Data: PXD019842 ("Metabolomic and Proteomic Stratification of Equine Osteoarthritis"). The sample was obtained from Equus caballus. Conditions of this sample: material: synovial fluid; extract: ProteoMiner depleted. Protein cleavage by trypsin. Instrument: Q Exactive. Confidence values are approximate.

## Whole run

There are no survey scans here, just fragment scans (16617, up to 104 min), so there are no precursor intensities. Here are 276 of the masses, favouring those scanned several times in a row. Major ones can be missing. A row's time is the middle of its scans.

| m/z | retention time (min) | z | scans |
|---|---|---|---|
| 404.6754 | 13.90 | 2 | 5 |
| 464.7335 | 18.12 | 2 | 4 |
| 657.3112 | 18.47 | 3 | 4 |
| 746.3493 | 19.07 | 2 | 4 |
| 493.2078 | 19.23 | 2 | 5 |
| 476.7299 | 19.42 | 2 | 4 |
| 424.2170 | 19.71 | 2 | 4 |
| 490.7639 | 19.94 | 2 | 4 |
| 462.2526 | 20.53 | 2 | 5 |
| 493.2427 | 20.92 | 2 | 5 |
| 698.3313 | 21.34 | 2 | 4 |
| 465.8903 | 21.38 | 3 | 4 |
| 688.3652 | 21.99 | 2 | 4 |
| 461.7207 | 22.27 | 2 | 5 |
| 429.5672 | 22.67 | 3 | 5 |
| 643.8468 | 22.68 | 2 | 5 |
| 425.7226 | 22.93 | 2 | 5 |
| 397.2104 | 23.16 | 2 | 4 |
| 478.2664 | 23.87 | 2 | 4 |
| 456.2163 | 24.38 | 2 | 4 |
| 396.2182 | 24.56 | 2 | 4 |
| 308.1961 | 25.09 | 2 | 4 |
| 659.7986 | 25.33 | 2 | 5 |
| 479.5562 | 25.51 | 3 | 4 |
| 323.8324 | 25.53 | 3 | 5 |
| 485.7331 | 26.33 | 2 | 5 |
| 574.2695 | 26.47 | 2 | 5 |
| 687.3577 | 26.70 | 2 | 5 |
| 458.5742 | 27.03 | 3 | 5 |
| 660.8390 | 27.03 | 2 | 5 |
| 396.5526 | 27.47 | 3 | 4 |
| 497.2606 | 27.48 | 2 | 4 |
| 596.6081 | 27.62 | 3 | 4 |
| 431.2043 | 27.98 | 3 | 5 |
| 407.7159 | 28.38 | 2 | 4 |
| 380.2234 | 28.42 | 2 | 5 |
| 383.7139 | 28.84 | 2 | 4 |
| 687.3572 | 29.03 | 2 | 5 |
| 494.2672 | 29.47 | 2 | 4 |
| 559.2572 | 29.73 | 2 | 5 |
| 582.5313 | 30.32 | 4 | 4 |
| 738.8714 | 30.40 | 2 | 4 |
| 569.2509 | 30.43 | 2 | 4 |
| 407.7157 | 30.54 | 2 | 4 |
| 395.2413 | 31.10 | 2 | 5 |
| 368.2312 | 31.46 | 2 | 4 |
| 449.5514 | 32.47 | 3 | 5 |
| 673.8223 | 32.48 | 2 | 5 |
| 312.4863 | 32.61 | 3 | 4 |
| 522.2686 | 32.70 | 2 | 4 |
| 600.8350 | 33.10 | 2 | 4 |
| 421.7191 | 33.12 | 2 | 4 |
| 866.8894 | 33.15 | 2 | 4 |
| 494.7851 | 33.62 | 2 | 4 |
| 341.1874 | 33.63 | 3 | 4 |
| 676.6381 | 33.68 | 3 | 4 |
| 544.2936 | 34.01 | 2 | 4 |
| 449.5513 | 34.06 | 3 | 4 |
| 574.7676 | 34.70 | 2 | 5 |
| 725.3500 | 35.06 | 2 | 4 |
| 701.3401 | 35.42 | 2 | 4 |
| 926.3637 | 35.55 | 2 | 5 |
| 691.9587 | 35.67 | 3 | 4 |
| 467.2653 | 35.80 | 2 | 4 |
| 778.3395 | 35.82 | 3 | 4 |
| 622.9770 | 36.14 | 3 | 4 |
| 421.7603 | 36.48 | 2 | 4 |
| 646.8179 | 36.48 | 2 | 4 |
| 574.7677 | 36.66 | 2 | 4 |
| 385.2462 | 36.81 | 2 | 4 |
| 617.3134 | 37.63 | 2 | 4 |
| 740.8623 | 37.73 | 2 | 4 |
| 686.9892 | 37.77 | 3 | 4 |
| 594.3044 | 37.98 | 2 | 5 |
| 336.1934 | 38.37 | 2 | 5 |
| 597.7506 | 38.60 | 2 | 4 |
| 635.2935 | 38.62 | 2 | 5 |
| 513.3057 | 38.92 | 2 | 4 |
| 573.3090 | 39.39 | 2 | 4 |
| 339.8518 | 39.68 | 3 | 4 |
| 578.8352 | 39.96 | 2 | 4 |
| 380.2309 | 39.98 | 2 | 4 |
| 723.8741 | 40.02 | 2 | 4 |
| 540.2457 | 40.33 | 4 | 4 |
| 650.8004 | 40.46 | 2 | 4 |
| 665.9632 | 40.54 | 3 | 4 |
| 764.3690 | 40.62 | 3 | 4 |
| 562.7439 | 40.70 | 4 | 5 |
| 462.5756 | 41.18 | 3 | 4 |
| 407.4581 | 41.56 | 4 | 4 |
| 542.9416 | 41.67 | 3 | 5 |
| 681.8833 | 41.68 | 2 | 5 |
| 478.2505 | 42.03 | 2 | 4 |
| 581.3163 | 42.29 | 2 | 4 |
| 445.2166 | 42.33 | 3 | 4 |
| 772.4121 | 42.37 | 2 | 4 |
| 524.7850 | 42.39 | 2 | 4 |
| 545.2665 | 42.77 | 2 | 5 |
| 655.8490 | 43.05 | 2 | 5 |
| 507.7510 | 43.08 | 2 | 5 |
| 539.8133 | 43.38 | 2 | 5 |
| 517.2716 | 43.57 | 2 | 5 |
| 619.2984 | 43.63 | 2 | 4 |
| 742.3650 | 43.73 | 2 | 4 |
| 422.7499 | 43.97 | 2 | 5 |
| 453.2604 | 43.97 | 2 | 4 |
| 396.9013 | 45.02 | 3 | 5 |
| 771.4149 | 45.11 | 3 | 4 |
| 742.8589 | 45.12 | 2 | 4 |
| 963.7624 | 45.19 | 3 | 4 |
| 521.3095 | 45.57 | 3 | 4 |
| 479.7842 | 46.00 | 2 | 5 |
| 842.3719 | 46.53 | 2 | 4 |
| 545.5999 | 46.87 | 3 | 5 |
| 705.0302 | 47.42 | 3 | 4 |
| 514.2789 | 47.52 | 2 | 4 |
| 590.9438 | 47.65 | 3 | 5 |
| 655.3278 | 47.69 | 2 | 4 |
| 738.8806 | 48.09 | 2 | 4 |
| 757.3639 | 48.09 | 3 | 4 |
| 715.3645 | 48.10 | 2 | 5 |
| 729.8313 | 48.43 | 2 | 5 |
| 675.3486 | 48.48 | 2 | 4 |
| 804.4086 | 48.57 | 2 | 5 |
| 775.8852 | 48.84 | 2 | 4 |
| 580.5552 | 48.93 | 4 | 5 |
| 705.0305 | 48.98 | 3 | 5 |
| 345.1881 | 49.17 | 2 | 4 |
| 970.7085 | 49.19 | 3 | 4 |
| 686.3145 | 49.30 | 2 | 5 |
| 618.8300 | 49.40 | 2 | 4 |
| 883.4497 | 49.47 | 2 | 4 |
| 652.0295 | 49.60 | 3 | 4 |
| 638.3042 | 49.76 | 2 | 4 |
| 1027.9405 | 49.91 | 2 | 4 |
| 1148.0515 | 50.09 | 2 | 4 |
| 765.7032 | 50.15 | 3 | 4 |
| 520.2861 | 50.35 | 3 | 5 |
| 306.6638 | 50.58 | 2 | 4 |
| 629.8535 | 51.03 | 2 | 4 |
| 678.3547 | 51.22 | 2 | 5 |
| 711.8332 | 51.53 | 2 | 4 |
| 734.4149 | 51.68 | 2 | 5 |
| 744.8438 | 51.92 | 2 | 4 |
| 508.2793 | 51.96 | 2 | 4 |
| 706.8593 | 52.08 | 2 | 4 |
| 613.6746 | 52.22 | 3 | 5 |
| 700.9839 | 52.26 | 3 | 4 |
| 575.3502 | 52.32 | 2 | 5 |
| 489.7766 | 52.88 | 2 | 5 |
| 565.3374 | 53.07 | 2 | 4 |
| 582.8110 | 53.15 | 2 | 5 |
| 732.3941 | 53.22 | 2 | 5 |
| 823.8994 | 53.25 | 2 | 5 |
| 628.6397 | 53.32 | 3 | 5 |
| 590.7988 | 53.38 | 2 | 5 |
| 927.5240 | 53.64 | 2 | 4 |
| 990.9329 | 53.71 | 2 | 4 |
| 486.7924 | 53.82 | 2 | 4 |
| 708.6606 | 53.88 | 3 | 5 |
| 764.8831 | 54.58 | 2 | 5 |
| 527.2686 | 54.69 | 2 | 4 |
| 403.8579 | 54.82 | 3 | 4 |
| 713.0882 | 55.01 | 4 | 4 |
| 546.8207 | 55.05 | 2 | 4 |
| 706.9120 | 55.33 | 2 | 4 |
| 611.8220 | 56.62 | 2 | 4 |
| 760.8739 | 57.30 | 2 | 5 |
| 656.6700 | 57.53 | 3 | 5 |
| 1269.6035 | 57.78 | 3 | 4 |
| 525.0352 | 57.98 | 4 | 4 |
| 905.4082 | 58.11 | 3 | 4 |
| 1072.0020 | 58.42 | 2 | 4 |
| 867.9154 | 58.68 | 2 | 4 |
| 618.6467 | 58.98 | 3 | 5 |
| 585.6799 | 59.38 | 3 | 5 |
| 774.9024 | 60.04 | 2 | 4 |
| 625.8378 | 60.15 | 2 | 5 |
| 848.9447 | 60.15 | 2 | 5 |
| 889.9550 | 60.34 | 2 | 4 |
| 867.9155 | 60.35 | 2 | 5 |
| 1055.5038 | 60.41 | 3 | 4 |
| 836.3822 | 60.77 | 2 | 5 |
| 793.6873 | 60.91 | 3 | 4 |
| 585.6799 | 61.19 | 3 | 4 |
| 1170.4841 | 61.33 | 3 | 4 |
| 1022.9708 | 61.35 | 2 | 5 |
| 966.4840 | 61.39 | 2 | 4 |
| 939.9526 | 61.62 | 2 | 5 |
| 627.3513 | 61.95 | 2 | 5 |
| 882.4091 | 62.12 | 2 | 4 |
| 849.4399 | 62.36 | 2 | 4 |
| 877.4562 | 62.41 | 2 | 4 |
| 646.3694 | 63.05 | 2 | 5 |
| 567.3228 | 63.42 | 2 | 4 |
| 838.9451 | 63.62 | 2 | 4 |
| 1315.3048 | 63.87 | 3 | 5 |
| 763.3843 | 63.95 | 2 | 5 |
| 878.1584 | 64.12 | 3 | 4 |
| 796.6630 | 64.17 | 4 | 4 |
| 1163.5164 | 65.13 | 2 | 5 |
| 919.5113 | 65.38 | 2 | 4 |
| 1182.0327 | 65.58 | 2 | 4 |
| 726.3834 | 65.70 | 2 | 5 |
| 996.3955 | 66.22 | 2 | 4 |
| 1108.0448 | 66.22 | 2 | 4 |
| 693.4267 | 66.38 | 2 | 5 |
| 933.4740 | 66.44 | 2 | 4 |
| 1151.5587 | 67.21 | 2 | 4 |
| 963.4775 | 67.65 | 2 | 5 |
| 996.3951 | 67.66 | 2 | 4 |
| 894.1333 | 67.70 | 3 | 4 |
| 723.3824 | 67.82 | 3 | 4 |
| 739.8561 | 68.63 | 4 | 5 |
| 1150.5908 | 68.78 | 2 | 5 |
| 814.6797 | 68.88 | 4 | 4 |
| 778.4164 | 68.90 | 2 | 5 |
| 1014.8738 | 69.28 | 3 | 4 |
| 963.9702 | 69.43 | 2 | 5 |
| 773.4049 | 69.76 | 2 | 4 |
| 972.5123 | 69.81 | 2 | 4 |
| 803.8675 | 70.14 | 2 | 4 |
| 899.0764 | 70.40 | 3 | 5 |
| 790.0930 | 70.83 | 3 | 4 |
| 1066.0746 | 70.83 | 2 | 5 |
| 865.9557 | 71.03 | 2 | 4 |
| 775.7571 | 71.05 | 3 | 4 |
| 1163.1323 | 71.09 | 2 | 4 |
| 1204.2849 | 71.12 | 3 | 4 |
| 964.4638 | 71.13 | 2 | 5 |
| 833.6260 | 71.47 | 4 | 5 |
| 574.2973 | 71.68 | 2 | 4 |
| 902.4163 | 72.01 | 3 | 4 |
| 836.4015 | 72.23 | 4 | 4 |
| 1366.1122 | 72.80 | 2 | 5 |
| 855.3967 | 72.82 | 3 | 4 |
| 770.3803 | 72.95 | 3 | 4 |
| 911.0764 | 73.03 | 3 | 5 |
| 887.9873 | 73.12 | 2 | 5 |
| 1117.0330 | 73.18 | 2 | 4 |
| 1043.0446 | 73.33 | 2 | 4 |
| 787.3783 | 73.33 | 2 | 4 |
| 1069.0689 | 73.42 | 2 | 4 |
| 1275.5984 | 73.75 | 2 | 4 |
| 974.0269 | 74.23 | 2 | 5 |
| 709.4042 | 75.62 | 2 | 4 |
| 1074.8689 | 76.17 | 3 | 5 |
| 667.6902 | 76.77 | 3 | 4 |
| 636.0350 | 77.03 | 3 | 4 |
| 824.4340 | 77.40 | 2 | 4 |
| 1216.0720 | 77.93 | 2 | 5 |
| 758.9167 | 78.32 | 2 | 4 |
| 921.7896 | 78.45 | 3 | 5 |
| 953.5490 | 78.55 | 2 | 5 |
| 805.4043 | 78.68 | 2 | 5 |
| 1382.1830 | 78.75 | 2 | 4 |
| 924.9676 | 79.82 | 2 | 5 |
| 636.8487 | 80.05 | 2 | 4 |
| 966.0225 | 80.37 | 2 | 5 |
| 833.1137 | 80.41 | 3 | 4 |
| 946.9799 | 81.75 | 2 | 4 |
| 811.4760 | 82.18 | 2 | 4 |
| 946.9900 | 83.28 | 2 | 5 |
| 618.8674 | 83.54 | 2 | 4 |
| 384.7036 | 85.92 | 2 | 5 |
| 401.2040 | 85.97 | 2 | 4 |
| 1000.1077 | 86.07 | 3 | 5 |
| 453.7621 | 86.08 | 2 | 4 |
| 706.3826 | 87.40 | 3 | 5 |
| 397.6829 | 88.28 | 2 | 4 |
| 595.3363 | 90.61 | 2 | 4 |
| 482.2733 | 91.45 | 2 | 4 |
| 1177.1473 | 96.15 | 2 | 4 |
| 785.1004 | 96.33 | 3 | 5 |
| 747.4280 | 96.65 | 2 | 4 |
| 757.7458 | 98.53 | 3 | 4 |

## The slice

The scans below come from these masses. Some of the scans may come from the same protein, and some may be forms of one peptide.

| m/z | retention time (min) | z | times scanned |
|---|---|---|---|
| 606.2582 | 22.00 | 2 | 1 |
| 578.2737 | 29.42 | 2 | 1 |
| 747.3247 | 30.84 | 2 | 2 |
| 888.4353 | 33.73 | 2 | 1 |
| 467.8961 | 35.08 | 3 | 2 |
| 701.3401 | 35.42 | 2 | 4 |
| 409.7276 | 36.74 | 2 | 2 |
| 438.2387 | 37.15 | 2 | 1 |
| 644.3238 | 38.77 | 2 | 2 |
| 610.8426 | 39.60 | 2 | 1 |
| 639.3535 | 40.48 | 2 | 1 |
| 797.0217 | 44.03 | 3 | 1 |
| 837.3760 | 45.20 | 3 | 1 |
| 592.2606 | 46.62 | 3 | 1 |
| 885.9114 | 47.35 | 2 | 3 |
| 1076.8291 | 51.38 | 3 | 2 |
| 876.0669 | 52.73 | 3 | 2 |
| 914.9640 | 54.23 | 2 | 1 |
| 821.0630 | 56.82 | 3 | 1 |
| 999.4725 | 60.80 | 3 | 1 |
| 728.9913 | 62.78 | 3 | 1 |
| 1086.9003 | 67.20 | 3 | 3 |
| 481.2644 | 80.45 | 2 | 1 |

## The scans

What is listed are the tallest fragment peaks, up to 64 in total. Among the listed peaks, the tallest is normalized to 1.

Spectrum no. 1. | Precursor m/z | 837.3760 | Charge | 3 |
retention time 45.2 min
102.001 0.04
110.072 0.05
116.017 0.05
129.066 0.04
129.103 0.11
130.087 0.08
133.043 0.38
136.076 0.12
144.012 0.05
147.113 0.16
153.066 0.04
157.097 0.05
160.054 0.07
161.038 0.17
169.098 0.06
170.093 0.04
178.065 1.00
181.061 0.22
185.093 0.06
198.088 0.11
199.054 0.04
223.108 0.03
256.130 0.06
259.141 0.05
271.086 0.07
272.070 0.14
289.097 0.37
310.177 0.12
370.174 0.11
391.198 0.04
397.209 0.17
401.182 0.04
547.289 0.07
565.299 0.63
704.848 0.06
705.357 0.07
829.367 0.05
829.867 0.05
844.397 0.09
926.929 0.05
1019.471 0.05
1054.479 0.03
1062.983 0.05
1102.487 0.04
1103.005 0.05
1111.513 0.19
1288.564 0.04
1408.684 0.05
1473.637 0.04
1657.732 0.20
Peaks accounted for: [(129.103, "y1-H2O"), (130.087, "y1-NH3"), (133.043, "a1"), (136.076, "immonium Y"), (147.113, "y1"), (157.097, "int. PS-CO"), (169.098, "int. PA"), (185.093, "int. PS"), (256.130, "int. PAS"), (271.086, "b2-H2O"), (272.070, "b2-NH3"), (289.097, "b2"), (310.177, "y2"), (370.174, "int. QPSG"), (397.209, "y3"), (547.289, "y5-H2O"), (565.299, "y5"), (704.848, "y12++"), (926.929, "y15++"), (1019.471, "y17++"), (1054.479, "y18-NH3++"), (1062.983, "y18++"), (1103.005, "y19-NH3++"), (1111.513, "y19++"), (1408.684, "y12")]
Peptide call: C(+57.02)QPSGQWEEPRITC(+57.02)TDPASYK
Match probability: 0.90

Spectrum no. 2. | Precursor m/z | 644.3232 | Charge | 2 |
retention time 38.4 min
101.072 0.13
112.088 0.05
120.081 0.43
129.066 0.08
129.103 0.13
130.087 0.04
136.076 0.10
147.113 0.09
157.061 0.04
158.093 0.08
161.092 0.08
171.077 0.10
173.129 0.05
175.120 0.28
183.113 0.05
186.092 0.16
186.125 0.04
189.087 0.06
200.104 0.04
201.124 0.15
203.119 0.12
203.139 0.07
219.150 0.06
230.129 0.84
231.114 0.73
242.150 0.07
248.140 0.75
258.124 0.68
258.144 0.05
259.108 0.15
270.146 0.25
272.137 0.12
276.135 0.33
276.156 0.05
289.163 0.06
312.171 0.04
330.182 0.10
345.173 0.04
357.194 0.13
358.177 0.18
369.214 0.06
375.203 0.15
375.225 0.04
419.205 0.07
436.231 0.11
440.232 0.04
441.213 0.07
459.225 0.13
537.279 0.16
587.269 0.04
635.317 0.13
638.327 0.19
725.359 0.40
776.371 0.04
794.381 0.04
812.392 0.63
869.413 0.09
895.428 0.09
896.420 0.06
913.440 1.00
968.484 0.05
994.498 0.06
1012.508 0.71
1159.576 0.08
Peaks accounted for: [(101.072, "a1"), (112.088, "immonium R-NH3"), (120.081, "immonium F"), (158.093, "y1-NH3"), (161.092, "int. TS-CO"), (171.077, "int. TS-H2O"), (173.129, "int. VT-CO"), (175.120, "y1"), (183.113, "int. VT-H2O"), (189.087, "int. TS"), (201.124, "int. VT"), (248.140, "a2"), (258.124, "b2-H2O"), (259.108, "b2-NH3"), (272.137, "y2-NH3"), (276.135, "b2"), (289.163, "y2"), (357.194, "b3-H2O"), (358.177, "b3-NH3"), (375.203, "b3"), (419.205, "y3-NH3"), (436.231, "y3"), (459.225, "b4-NH3"), (537.279, "y4"), (635.317, "precursor-H2O++"), (638.327, "y5"), (725.359, "y6"), (794.381, "y7-H2O"), (812.392, "y7"), (895.428, "y8-H2O"), (896.420, "y8-NH3"), (913.440, "y8"), (994.498, "y9-H2O"), (1012.508, "y9"), (1159.576, "y10")]
Peptide call: QFVTSSTTFNR
Match probability: 0.99

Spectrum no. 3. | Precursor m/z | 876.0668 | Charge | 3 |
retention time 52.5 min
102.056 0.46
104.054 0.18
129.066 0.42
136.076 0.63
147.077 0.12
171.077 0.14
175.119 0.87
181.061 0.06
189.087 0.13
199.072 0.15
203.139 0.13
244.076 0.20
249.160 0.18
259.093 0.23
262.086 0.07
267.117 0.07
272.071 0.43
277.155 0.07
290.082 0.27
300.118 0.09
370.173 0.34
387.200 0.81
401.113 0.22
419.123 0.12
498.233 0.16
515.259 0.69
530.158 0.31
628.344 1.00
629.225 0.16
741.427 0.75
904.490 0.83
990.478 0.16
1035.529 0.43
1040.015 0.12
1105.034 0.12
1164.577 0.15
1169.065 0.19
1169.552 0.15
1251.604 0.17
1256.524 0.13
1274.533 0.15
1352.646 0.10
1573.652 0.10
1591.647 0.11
Peaks accounted for: [(102.056, "a1"), (104.054, "immonium M"), (136.076, "immonium Y"), (171.077, "int. TS-H2O"), (175.119, "y1"), (189.087, "int. TS"), (249.160, "int. YL-CO"), (259.093, "int. EE"), (262.086, "a2"), (272.071, "b2-H2O"), (277.155, "int. YL"), (290.082, "b2"), (370.173, "y3-NH3"), (387.200, "y3"), (401.113, "b3-H2O"), (419.123, "b3"), (498.233, "y4-NH3"), (515.259, "y4"), (530.158, "b4-H2O"), (628.344, "y5"), (629.225, "b5-H2O"), (741.427, "y6"), (904.490, "y7"), (990.478, "y17++"), (1035.529, "y8"), (1040.015, "y18++"), (1164.577, "y9"), (1169.065, "y20++"), (1251.604, "y10"), (1256.524, "b11-H2O"), (1274.533, "b11"), (1352.646, "y11"), (1573.652, "b14-H2O"), (1591.647, "b14")]
Peptide call: EC(+57.02)EEVIRN(+0.98)GGETSEMYLIQPDR
Match probability: 0.90

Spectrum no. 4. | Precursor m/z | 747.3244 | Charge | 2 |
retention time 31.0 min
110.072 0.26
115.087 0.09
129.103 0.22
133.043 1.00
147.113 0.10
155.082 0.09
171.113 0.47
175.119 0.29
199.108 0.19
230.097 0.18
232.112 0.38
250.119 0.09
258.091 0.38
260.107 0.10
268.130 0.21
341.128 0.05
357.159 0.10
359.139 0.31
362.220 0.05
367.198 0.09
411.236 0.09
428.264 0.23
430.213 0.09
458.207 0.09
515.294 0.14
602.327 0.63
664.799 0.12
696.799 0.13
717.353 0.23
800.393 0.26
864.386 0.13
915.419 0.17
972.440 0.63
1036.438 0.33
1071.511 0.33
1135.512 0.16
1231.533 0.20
Peaks accounted for: [(133.043, "immonium C(cam)"), (155.082, "int. PG"), (171.113, "a2"), (175.119, "y1"), (199.108, "b2"), (230.097, "int. PC(+57.02)-CO"), (232.112, "int. C(+57.02)V-CO"), (258.091, "int. PC(+57.02)"), (260.107, "int. C(+57.02)V"), (341.128, "b3-H2O"), (357.159, "int. PC(+57.02)V"), (359.139, "b3"), (411.236, "y4-NH3"), (428.264, "y4"), (430.213, "a4"), (458.207, "b4"), (515.294, "y5"), (602.327, "y6"), (664.799, "y13-CH4SO++"), (696.799, "y13++"), (717.353, "y7"), (800.393, "y8-CH4SO"), (864.386, "y8"), (915.419, "y9-CH4SO"), (972.440, "y10-CH4SO"), (1036.438, "y10"), (1071.511, "y11-CH4SO"), (1135.512, "y11"), (1231.533, "y12-CH4SO")]
Peptide call: TPC(+57.02)VGDM(+15.99)DSSPGVR
Match probability: 0.99

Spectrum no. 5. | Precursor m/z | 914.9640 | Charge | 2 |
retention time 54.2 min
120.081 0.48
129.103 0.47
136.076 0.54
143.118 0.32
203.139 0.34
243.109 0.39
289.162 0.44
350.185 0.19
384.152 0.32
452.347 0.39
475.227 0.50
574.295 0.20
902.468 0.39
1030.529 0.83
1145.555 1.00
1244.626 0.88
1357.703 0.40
Peaks accounted for: [(243.109, "int. AGN"), (289.162, "y2"), (384.152, "b5-NH3"), (475.227, "y4"), (574.295, "y5"), (902.468, "y8"), (1030.529, "y10"), (1145.555, "y11"), (1244.626, "y12"), (1357.703, "y13")]
Peptide call: GTAGNALVDGASQLVGENR
Match probability: 0.90

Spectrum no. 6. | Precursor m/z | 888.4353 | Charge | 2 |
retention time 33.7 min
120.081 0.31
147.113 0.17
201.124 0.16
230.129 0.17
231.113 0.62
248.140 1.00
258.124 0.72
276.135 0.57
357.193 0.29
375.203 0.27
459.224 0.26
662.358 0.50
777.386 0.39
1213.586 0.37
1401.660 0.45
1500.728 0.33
Against scan 2, this peptide measures about 488.22 Da heavier. Shared peaks include that scan's b2 and b3. Shifted by that mass: scan 2's y2 to 777.386 (y8 here), y6 to 1213.586 (y12 here), y8 to 1401.660 (y14 here), y9 to 1500.728 (y15 here).
Peaks accounted for: [(120.081, "immonium F"), (147.113, "y1"), (201.124, "int. VT"), (248.140, "a2"), (258.124, "b2-H2O"), (276.135, "b2"), (357.193, "b3-H2O"), (375.203, "b3"), (459.224, "b4-NH3"), (662.358, "y7"), (777.386, "y8"), (1213.586, "y12"), (1401.660, "y14"), (1500.728, "y15")]
Peptide call: QFVTSSTTFN(+0.98)RGGSASK
Match probability: 0.85

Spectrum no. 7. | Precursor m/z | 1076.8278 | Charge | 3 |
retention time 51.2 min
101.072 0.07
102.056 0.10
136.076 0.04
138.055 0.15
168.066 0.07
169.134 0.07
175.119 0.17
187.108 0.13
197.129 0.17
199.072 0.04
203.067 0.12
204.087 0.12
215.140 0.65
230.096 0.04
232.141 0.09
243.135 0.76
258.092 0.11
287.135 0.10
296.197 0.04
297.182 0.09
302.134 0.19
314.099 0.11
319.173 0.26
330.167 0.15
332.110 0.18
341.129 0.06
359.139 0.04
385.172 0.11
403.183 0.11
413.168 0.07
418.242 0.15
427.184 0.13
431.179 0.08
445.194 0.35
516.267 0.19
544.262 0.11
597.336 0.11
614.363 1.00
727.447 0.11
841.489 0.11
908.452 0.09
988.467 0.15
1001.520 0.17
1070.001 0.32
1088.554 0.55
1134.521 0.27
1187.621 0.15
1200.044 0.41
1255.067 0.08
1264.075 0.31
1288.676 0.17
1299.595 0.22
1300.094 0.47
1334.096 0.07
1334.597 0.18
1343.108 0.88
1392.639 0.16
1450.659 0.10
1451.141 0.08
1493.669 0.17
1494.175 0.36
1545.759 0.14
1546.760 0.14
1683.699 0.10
Peaks accounted for: [(101.072, "immonium Q"), (102.056, "immonium E"), (136.076, "immonium Y"), (169.134, "int. PV-CO"), (175.119, "y1"), (187.108, "int. VS"), (197.129, "int. PV"), (203.067, "int. SD"), (215.140, "a2"), (230.096, "int. PC(+57.02)-CO"), (232.141, "y2"), (243.135, "b2"), (258.092, "int. PC(+57.02)"), (287.135, "int. SAQ"), (296.197, "int. PVV"), (302.134, "int. SDV"), (314.099, "int. ESD-H2O"), (319.173, "y3"), (330.167, "b3"), (332.110, "int. ESD"), (341.129, "int. PC(+57.02)T-H2O"), (359.139, "int. PC(+57.02)T"), (418.242, "y4"), (427.184, "b4-H2O"), (431.179, "int. ESDV"), (445.194, "b4"), (516.267, "a5"), (544.262, "b5"), (597.336, "y6-NH3"), (614.363, "y6"), (727.447, "y7"), (841.489, "y8"), (908.452, "y16++"), (988.467, "y17++"), (1001.520, "y9"), (1070.001, "y18++"), (1088.554, "y10"), (1134.521, "y19++"), (1187.621, "y11"), (1200.044, "y20++"), (1255.067, "y21-H2O++"), (1264.075, "y21++"), (1288.676, "y12"), (1299.595, "y22++"), (1300.094, "y22++ iso1"), (1334.096, "y23-H2O++"), (1334.597, "y23-NH3++"), (1343.108, "y23++"), (1392.639, "y24++"), (1493.669, "y26++"), (1494.175, "y26++ iso1"), (1545.759, "y14"), (1546.760, "y14 iso1"), (1683.699, "b14")]
Peptide call: LESDVSAQMEYC(+57.02)RNPC(+57.02)TVSC(+57.02)NIPVVSGR
Match probability: 0.99

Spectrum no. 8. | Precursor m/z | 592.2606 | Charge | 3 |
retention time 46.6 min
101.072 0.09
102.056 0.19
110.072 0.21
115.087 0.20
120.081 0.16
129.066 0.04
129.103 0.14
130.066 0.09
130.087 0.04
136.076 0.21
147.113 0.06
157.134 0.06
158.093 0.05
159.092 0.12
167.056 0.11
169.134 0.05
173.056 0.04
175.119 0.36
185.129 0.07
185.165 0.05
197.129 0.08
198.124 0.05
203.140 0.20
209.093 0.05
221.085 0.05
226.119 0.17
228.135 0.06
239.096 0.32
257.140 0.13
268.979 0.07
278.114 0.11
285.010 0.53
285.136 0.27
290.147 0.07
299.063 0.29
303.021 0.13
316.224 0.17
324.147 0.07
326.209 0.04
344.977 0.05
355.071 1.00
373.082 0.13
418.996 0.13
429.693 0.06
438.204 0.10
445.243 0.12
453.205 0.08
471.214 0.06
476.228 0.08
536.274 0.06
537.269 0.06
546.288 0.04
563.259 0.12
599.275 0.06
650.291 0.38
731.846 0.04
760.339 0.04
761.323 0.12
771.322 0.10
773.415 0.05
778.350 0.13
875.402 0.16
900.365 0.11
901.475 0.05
Peaks accounted for: [(101.072, "immonium Q"), (102.056, "immonium E"), (110.072, "immonium H"), (120.081, "immonium F"), (158.093, "y1-NH3"), (159.092, "immonium W"), (175.119, "y1"), (257.140, "a2"), (285.136, "b2"), (290.147, "y2"), (429.693, "y7-NH3++"), (438.204, "y7++"), (453.205, "b3-H2O"), (471.214, "b3"), (476.228, "y3"), (563.259, "y4"), (599.275, "b4"), (650.291, "y5"), (760.339, "y6-H2O"), (761.323, "y6-NH3"), (771.322, "b6"), (778.350, "y6"), (875.402, "y7"), (900.365, "b7")]
Peptide call: HFWQGDEPQSSWDR
Match probability: 0.99

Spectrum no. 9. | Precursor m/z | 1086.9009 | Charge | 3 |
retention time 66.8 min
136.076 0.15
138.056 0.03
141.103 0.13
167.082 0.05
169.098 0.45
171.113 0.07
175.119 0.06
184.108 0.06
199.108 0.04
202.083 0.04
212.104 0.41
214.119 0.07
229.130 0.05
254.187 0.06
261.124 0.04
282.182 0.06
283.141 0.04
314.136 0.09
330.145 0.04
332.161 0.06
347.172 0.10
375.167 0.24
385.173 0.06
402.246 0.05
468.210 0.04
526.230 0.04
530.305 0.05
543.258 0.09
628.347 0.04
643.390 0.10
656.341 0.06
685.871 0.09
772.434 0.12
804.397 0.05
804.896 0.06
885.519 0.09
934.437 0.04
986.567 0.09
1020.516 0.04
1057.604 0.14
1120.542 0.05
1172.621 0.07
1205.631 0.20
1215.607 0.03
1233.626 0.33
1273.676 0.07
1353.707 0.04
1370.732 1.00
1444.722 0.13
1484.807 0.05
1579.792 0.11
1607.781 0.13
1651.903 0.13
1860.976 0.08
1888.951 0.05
Peaks accounted for: [(136.076, "immonium Y"), (141.103, "int. PA-CO"), (169.098, "int. PA"), (171.113, "int. PT-CO"), (175.119, "y1"), (184.108, "int. PN-CO"), (199.108, "int. PT"), (202.083, "int. NS"), (212.104, "int. PN"), (214.119, "b2"), (261.124, "int. YP"), (282.182, "int. PAI"), (283.141, "b3-H2O"), (314.136, "int. PTD"), (332.161, "int. YPA"), (375.167, "int. PNY"), (385.173, "int. PTDA"), (402.246, "y3"), (530.305, "y4"), (543.258, "int. PNYPA"), (643.390, "y5"), (656.341, "int. PNYPAI"), (685.871, "y12++"), (772.434, "y6"), (804.397, "b14++"), (804.896, "b14++ iso1"), (885.519, "y7"), (934.437, "b8"), (986.567, "y8"), (1057.604, "y9"), (1120.542, "b10"), (1172.621, "y10"), (1205.631, "a11"), (1215.607, "b11-H2O"), (1233.626, "b11"), (1273.676, "y11"), (1353.707, "y12-NH3"), (1370.732, "y12"), (1444.722, "b13"), (1579.792, "a14"), (1607.781, "b14"), (1651.903, "y15"), (1860.976, "a17"), (1888.951, "b17")]
Peptide call: VNSAYQDRVSLPNYPAIPTDATLELQNLR
Match probability: 0.99

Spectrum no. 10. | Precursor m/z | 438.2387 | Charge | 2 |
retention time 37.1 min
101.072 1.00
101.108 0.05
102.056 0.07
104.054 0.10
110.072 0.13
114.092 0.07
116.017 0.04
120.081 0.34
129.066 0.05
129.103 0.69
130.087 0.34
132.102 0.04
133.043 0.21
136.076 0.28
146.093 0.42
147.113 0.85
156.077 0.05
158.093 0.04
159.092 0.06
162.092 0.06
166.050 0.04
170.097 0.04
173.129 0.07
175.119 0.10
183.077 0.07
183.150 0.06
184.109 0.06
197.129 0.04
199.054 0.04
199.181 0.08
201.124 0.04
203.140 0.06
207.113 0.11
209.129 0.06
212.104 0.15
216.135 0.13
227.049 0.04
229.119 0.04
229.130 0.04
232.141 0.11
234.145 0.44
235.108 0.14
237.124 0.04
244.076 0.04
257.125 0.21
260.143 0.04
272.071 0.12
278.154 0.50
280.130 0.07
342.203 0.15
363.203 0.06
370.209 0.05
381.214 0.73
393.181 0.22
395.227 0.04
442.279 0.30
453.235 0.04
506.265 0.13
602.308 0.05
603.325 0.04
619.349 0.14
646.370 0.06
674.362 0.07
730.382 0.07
Peaks accounted for: [(101.072, "a1"), (101.108, "immonium K"), (104.054, "immonium M"), (129.066, "b1"), (129.103, "y1-H2O"), (130.087, "y1-NH3"), (147.113, "y1"), (229.130, "a2"), (257.125, "b2"), (260.143, "y2-H2O"), (278.154, "y2"), (342.203, "int. LID"), (370.209, "b3"), (393.181, "y3"), (506.265, "y4"), (619.349, "y5"), (730.382, "y6-NH3")]
Peptide call: (+57.02)-AQLIDMK
Match probability: 0.90

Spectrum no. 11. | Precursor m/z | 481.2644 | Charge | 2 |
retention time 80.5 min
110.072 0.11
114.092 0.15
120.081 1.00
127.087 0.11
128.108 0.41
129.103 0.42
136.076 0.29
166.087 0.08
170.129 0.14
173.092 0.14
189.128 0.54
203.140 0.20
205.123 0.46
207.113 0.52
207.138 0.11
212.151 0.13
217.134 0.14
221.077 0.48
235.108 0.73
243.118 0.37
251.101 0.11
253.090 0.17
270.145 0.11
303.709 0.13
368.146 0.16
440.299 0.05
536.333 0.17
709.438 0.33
Peaks accounted for: none
Peptide call: no confident match

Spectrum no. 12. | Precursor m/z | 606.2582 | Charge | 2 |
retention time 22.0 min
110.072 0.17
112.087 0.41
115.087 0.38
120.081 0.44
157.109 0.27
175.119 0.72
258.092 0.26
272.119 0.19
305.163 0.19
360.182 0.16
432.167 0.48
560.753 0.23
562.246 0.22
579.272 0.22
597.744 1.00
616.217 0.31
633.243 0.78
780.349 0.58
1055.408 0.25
Peaks accounted for: [(112.087, "immonium R-NH3"), (120.081, "immonium F"), (157.109, "y1-H2O"), (175.119, "y1"), (258.092, "int. PC(+57.02)"), (305.163, "y2-NH3"), (432.167, "b3"), (562.246, "y4-NH3"), (579.272, "y4"), (597.744, "precursor-NH3++"), (616.217, "b5-NH3"), (633.243, "b5"), (780.349, "y6"), (1055.408, "y8")]
Peptide call: RC(+57.02)DSNPC(+57.02)FR
Match probability: 0.99

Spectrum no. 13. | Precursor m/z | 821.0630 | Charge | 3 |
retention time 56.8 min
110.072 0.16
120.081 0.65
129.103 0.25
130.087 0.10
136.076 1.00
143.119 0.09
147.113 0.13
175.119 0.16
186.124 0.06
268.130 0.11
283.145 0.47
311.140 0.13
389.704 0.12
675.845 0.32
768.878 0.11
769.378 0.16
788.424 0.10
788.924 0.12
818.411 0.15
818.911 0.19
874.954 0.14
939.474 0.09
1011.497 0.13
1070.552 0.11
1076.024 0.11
Peaks accounted for: [(120.081, "immonium F"), (136.076, "immonium Y"), (175.119, "y1"), (283.145, "a2"), (311.140, "b2"), (389.704, "y7++"), (675.845, "y13++"), (768.878, "y15++"), (769.378, "y15++ iso1"), (818.411, "y16++"), (818.911, "y16++ iso1"), (874.954, "y17++"), (939.474, "y18++"), (1011.497, "y20++"), (1076.024, "y21++")]
Peptide call: FYEGSELVADSGVTIDTTMRGGR
Match probability: 0.90

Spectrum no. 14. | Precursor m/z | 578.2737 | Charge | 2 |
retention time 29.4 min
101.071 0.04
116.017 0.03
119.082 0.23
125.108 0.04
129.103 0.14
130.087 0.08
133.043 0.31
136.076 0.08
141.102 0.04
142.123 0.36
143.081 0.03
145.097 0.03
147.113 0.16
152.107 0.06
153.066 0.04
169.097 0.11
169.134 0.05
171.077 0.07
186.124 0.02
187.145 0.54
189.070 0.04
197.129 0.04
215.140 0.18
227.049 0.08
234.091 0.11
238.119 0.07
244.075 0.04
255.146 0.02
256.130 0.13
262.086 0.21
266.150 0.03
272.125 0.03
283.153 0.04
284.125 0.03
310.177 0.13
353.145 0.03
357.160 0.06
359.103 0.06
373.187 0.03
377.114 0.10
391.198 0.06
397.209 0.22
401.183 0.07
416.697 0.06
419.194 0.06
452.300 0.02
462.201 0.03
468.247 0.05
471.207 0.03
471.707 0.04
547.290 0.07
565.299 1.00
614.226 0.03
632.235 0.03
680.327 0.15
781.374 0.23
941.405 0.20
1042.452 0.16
Against scan 1, this peptide measures about 1354.57 Da lighter. The peaks in common include that scan's y1, y2, y3 and y5.
Peaks accounted for: [(129.103, "y1-H2O"), (130.087, "y1-NH3"), (133.043, "immonium C(cam)"), (136.076, "immonium Y"), (141.102, "int. PA-CO"), (147.113, "y1"), (169.097, "int. PA"), (187.145, "a2"), (197.129, "b2-H2O"), (215.140, "b2"), (234.091, "int. TC(+57.02)-CO"), (238.119, "int. PAS-H2O"), (244.075, "int. TC(+57.02)-H2O"), (256.130, "int. PAS"), (262.086, "int. TC(+57.02)"), (283.153, "y5++"), (284.125, "int. DPA"), (310.177, "y2"), (357.160, "b3-H2O"), (359.103, "int. C(+57.02)TD-H2O"), (377.114, "int. C(+57.02)TD"), (397.209, "y3"), (419.194, "int. PASY"), (462.201, "y8-H2O++"), (468.247, "y4"), (471.207, "y8++"), (471.707, "y8++ iso1"), (547.290, "y5-H2O"), (565.299, "y5"), (680.327, "y6"), (781.374, "y7"), (941.405, "y8"), (1042.452, "y9")]
Peptide call: ITC(+57.02)TDPASYK
Match probability: 0.99

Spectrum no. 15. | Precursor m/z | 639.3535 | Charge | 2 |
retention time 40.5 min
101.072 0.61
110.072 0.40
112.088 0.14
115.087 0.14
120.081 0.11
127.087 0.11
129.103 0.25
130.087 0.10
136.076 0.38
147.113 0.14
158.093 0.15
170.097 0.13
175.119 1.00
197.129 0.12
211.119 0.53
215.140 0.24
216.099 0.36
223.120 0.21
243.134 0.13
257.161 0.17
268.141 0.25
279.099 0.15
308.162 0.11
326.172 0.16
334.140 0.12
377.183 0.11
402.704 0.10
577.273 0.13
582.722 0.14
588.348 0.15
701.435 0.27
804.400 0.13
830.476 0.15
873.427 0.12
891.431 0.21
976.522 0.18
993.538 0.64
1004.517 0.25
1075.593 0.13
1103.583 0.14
Peaks accounted for: [(101.072, "a1"), (112.088, "immonium R-NH3"), (136.076, "immonium Y"), (158.093, "y1-NH3"), (175.119, "y1"), (215.140, "int. EI-CO"), (243.134, "int. EI"), (257.161, "y2-NH3"), (268.141, "b2-NH3"), (402.704, "b6++"), (577.273, "b4"), (588.348, "y5"), (701.435, "y6"), (804.400, "b6"), (830.476, "y7"), (873.427, "b7-H2O"), (891.431, "b7"), (976.522, "y8-NH3"), (993.538, "y8"), (1004.517, "b8"), (1075.593, "a9"), (1103.583, "b9")]
Peptide call: (+57.02)-ARYEINSLVR
Match probability: 0.60

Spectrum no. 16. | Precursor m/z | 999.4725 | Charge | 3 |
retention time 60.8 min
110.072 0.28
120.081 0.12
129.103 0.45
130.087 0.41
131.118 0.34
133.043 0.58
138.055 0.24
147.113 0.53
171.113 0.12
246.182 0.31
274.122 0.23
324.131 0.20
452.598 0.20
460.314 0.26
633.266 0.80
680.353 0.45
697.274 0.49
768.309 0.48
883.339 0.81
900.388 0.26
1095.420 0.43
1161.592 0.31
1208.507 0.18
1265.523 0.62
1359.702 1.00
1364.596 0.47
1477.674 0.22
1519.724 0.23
Peaks accounted for: [(110.072, "immonium H"), (129.103, "y1-H2O"), (130.087, "y1-NH3"), (133.043, "immonium C(cam)"), (147.113, "y1"), (171.113, "int. LG"), (246.182, "y2"), (274.122, "int. LC(+57.02)"), (324.131, "int. HAD"), (460.314, "y4"), (633.266, "b13++"), (680.353, "y12++"), (697.274, "b7"), (768.309, "b8"), (883.339, "b9"), (1095.420, "b11"), (1161.592, "y10"), (1208.507, "b12"), (1265.523, "b13"), (1359.702, "y12"), (1364.596, "b14"), (1477.674, "b15"), (1519.724, "y13")]
Peptide call: DAGGC(+57.02)VHADPDLGVLC(+57.02)PTGC(+57.02)QLQDTLVK
Match probability: 0.90

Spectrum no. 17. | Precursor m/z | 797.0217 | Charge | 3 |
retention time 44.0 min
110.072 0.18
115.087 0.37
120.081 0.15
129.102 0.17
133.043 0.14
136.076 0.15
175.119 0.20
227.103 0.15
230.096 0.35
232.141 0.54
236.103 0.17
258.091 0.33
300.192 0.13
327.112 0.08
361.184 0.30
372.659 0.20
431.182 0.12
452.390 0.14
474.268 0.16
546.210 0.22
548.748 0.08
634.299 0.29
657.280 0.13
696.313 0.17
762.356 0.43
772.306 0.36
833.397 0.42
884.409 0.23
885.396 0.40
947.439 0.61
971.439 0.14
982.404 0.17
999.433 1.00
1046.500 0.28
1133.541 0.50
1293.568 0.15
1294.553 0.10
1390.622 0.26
Peaks accounted for: [(133.043, "immonium C(cam)"), (175.119, "y1"), (227.103, "int. PE"), (230.096, "int. PC(+57.02)-CO"), (232.141, "y2"), (258.091, "int. PC(+57.02)"), (361.184, "y3"), (431.182, "b3"), (474.268, "y4"), (546.210, "b4"), (548.748, "b9++"), (634.299, "y5"), (762.356, "y6"), (772.306, "b6"), (833.397, "y7"), (885.396, "b7"), (947.439, "y8"), (971.439, "a8"), (982.404, "b8-NH3"), (999.433, "b8"), (1046.500, "y9"), (1133.541, "y10"), (1293.568, "y11"), (1390.622, "y12")]
Peptide call: NC(+57.02)RN(+0.98)PELNPC(+57.02)SVNAQC(+57.02)IEGR
Match probability: 0.85
Could also be: N(+0.98)C(+57.02)RNPELNPC(+57.02)SVNAQC(+57.02)IEGR 0.10

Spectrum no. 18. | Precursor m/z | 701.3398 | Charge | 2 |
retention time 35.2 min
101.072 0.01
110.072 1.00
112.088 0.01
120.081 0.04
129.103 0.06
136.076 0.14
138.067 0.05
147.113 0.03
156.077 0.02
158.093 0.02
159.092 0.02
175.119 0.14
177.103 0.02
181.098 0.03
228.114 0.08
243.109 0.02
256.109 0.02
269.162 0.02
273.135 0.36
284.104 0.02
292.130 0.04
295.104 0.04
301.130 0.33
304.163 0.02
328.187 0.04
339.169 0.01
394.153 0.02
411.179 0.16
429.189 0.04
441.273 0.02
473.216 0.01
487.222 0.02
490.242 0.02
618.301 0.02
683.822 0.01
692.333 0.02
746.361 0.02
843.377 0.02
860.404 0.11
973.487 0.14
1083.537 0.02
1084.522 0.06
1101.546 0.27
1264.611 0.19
Peaks accounted for: [(101.072, "immonium Q"), (110.072, "immonium H"), (112.088, "immonium R-NH3"), (136.076, "immonium Y"), (158.093, "y1-NH3"), (159.092, "immonium W"), (175.119, "y1"), (243.109, "int. NQ"), (273.135, "a2"), (292.130, "int. YQ"), (301.130, "b2"), (304.163, "y2"), (411.179, "b3-H2O"), (429.189, "b3"), (473.216, "y3-NH3"), (490.242, "y3"), (618.301, "y4"), (692.333, "precursor-H2O++"), (746.361, "y5"), (843.377, "y6-NH3"), (860.404, "y6"), (973.487, "y7"), (1083.537, "y8-H2O"), (1084.522, "y8-NH3"), (1101.546, "y8"), (1264.611, "y9")]
Peptide call: HYQINQQWER
Match probability: 0.99

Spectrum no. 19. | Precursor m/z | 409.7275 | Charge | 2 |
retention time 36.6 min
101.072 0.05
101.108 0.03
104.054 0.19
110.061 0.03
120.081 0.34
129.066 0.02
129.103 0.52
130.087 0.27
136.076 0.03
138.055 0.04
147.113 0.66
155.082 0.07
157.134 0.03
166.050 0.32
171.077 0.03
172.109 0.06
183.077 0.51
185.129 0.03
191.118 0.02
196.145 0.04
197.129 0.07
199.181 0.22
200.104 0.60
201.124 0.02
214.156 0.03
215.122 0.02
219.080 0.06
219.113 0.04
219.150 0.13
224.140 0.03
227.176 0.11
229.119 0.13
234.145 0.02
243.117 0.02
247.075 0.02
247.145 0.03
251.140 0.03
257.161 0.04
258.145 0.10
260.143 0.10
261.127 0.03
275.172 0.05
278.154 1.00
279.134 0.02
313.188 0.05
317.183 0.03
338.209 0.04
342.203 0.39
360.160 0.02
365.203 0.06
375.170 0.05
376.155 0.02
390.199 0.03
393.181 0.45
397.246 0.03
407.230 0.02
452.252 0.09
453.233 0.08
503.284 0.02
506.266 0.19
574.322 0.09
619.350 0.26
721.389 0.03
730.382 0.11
Compared with scan 10, the neutral mass is about 57.02 Da lighter. The peaks in common include that scan's y1, y2, y3, y4 and y5. Moved by the same mass: that scan's b2 to 200.104, b3 to 313.188.
Peaks accounted for: [(101.072, "immonium Q"), (101.108, "immonium K"), (104.054, "immonium M"), (129.103, "y1-H2O"), (130.087, "y1-NH3"), (147.113, "y1"), (172.109, "a2"), (183.077, "b2-NH3"), (199.181, "int. LI-CO"), (200.104, "b2"), (201.124, "int. ID-CO"), (219.080, "int. DM-CO"), (227.176, "int. LI"), (229.119, "int. ID"), (247.075, "int. DM"), (260.143, "y2-H2O"), (261.127, "y2-NH3"), (278.154, "y2"), (313.188, "b3"), (342.203, "int. LID"), (360.160, "int. IDM"), (365.203, "y6-H2O++"), (375.170, "y3-H2O"), (376.155, "y3-NH3"), (393.181, "y3"), (506.266, "y4"), (619.350, "y5"), (730.382, "y6-NH3")]
Peptide call: AQLIDMK
Match probability: 0.99

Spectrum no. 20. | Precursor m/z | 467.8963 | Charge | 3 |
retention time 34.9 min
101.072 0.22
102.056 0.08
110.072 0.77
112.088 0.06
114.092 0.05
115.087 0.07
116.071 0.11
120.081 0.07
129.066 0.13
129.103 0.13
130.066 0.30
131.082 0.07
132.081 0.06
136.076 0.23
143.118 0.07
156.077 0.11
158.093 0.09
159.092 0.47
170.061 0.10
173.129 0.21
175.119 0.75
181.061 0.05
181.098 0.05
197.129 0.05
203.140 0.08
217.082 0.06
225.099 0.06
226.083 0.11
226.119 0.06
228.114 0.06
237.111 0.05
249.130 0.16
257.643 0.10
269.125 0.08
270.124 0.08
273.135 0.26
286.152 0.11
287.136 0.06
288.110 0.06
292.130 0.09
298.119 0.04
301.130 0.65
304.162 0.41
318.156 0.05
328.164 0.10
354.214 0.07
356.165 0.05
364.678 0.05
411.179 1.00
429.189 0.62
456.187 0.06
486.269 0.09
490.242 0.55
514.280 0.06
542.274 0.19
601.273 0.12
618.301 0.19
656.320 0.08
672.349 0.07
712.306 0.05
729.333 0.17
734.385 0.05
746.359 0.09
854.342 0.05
Same neutral mass as scan 18, at another charge and at about the same time. Recurring here: that scan's b2, b3, y1, y2, y3, y4 and y5.
Peaks accounted for: [(101.072, "immonium Q"), (102.056, "immonium E"), (110.072, "immonium H"), (112.088, "immonium R-NH3"), (136.076, "immonium Y"), (158.093, "y1-NH3"), (159.092, "immonium W"), (175.119, "y1"), (237.111, "y3-NH3++"), (273.135, "a2"), (286.152, "y2-H2O"), (287.136, "y2-NH3"), (292.130, "int. YQ"), (301.130, "b2"), (304.162, "y2"), (364.678, "y5-H2O++"), (411.179, "b3-H2O"), (429.189, "b3"), (490.242, "y3"), (514.280, "a4"), (542.274, "b4"), (601.273, "y4-NH3"), (618.301, "y4"), (656.320, "b5"), (729.333, "y5-NH3"), (746.359, "y5")]
Peptide call: HYQINQQWER
Match probability: 0.99

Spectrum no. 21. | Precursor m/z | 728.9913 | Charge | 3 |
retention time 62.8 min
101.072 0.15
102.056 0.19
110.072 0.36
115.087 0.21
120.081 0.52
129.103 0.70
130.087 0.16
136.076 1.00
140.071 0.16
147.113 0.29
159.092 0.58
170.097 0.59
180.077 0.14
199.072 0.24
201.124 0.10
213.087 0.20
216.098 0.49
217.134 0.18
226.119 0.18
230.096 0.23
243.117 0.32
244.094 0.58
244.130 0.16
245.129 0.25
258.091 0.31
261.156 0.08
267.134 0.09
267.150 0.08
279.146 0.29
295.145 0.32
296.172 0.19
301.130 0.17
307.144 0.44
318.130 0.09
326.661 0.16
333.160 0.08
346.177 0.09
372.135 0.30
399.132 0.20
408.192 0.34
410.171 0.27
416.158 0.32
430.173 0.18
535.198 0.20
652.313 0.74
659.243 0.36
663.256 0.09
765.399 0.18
Peaks accounted for: [(101.072, "immonium Q"), (102.056, "immonium E"), (120.081, "immonium F"), (129.103, "y1-H2O"), (130.087, "y1-NH3"), (136.076, "immonium Y"), (147.113, "y1"), (159.092, "immonium W"), (216.098, "a2"), (217.134, "int. PF-CO"), (230.096, "int. PC(+57.02)-CO"), (244.094, "b2"), (245.129, "int. PF"), (258.091, "int. PC(+57.02)"), (301.130, "int. WN"), (307.144, "y2"), (326.661, "y5++"), (346.177, "int. PFT"), (372.135, "int. PC(+57.02)N"), (408.192, "y3"), (416.158, "int. WND"), (430.173, "b3"), (535.198, "int. PC(+57.02)NY"), (652.313, "y5"), (659.243, "b5"), (663.256, "int. PC(+57.02)NYQ"), (765.399, "y6")]
Peptide call: (+57.02)-GEWNDVPC(+57.02)NYQLPFTC(+57.02)K
Match probability: 0.70

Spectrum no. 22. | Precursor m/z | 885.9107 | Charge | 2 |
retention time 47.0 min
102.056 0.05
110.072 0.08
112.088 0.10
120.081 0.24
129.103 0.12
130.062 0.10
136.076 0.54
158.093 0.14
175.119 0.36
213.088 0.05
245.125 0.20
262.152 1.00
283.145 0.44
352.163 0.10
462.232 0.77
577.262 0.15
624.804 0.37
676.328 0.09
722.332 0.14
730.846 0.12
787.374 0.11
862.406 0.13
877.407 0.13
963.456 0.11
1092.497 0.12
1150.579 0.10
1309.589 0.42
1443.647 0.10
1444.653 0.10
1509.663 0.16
Peaks accounted for: [(102.056, "immonium E"), (112.088, "immonium R-NH3"), (120.081, "immonium F"), (136.076, "immonium Y"), (158.093, "y1-NH3"), (175.119, "y1"), (213.088, "int. PD"), (245.125, "y2-NH3"), (262.152, "y2"), (283.145, "a2"), (462.232, "y4"), (577.262, "y5"), (624.804, "y10++"), (676.328, "y6"), (722.332, "y12-NH3++"), (730.846, "y12++"), (862.406, "y7"), (963.456, "y8"), (1092.497, "y9"), (1309.589, "b10"), (1443.647, "y12-NH3"), (1444.653, "y12-NH3 iso1"), (1509.663, "b12")]
Peptide call: YFPDRETWVDAESR
Match probability: 0.99

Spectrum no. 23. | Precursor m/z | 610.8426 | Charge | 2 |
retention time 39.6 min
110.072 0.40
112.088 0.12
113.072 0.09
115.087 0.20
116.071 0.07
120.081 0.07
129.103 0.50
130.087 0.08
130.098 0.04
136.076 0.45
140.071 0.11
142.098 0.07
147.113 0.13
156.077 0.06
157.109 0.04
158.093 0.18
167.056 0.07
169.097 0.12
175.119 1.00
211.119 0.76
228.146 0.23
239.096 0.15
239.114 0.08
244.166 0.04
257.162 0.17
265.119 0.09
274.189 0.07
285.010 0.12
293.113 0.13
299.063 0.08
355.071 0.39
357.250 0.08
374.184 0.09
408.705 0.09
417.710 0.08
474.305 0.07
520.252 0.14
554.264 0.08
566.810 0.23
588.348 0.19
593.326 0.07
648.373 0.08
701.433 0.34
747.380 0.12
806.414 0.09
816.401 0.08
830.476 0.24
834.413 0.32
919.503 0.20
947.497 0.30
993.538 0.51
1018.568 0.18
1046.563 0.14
Peaks accounted for: [(112.088, "immonium R-NH3"), (136.076, "immonium Y"), (157.109, "y1-H2O"), (158.093, "y1-NH3"), (175.119, "y1"), (211.119, "b2-NH3"), (228.146, "b2"), (257.162, "y2-NH3"), (265.119, "int. YE-CO"), (274.189, "y2"), (293.113, "int. YE"), (374.184, "b3-NH3"), (408.705, "b7-H2O++"), (417.710, "b7++"), (474.305, "y4"), (520.252, "b4"), (566.810, "y9-NH3++"), (588.348, "y5"), (701.433, "y6"), (747.380, "b6"), (806.414, "a7"), (816.401, "b7-H2O"), (830.476, "y7"), (834.413, "b7"), (919.503, "a8"), (947.497, "b8"), (993.538, "y8"), (1018.568, "a9"), (1046.563, "b9")]
Peptide call: ARYEINSLVR
Match probability: 0.99

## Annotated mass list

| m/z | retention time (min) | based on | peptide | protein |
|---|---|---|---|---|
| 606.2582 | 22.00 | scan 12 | RC(+57.02)DSNPC(+57.02)FR | THBS4 |
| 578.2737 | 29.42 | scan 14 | ITC(+57.02)TDPASYK | ACAN |
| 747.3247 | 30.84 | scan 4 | TPC(+57.02)VGDM(+15.99)DSSPGVR | ACAN |
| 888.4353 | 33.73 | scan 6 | QFVTSSTTFN(+0.98)RGGSASK | FGA |
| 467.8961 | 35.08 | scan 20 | HYQINQQWER | FN1 |
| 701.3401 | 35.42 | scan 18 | HYQINQQWER | FN1 |
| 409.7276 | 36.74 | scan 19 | AQLIDMK | FGA |
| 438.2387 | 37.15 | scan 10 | (+57.02)-AQLIDMK | FGA |
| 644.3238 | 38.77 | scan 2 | QFVTSSTTFNR | FGA |
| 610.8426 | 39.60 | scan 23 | ARYEINSLVR | ACAN |
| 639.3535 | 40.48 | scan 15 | (+57.02)-ARYEINSLVR (uncertain) | ACAN, if the peptide is right |
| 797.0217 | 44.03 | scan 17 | NC(+57.02)RN(+0.98)PELNPC(+57.02)SVNAQC(+57.02)IEGR (site uncertain) | THBS4 |
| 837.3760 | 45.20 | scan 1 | C(+57.02)QPSGQWEEPRITC(+57.02)TDPASYK | ACAN |
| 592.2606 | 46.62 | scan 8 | HFWQGDEPQSSWDR | APOA1 |
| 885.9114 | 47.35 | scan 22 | YFPDRETWVDAESR | ACAN |
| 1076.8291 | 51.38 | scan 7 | LESDVSAQMEYC(+57.02)RNPC(+57.02)TVSC(+57.02)NIPVVSGR | FGB |
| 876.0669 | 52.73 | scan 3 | EC(+57.02)EEVIRN(+0.98)GGETSEMYLIQPDR | FGB |
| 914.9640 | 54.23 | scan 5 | GTAGNALVDGASQLVGENR | FGB |
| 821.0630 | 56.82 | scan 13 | FYEGSELVADSGVTIDTTMRGGR | THBS4 |
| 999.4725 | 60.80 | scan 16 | DAGGC(+57.02)VHADPDLGVLC(+57.02)PTGC(+57.02)QLQDTLVK | FGB |
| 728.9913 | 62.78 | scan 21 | (+57.02)-GEWNDVPC(+57.02)NYQLPFTC(+57.02)K (uncertain) | ACAN, if the peptide is right |
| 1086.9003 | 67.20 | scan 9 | VNSAYQDRVSLPNYPAIPTDATLELQNLR | ACAN |
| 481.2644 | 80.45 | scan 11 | not assigned | - |

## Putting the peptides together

- Scans 1, 4, 9, 14, 22 and 23: 6 peptides of Aggrecan core protein (ACAN, F7C3C6). These scans cover residues 96-124, 549-562, 2469-2482, 2599-2608 and 2625-2645 of its 2665 residues. Scans 15 and 21 may belong here too.
- Scans 2, 6, 10 and 19: 3 peptides of Fibrinogen alpha chain (FGA, A0A3Q2HTG2). These scans cover residues 158-164 and 669-685 of its 733 residues.
- Scans 3, 5, 7 and 16: 4 peptides of Fibrinogen beta chain (FGB, F6PH38). These scans cover residues 95-122, 216-265 and 381-399 of its 495 residues.
- Scans 12, 13 and 17: 3 peptides of Thrombospondin-4 (THBS4, F7E0P3). These scans cover residues 289-297, 423-442 and 898-920 of its 961 residues.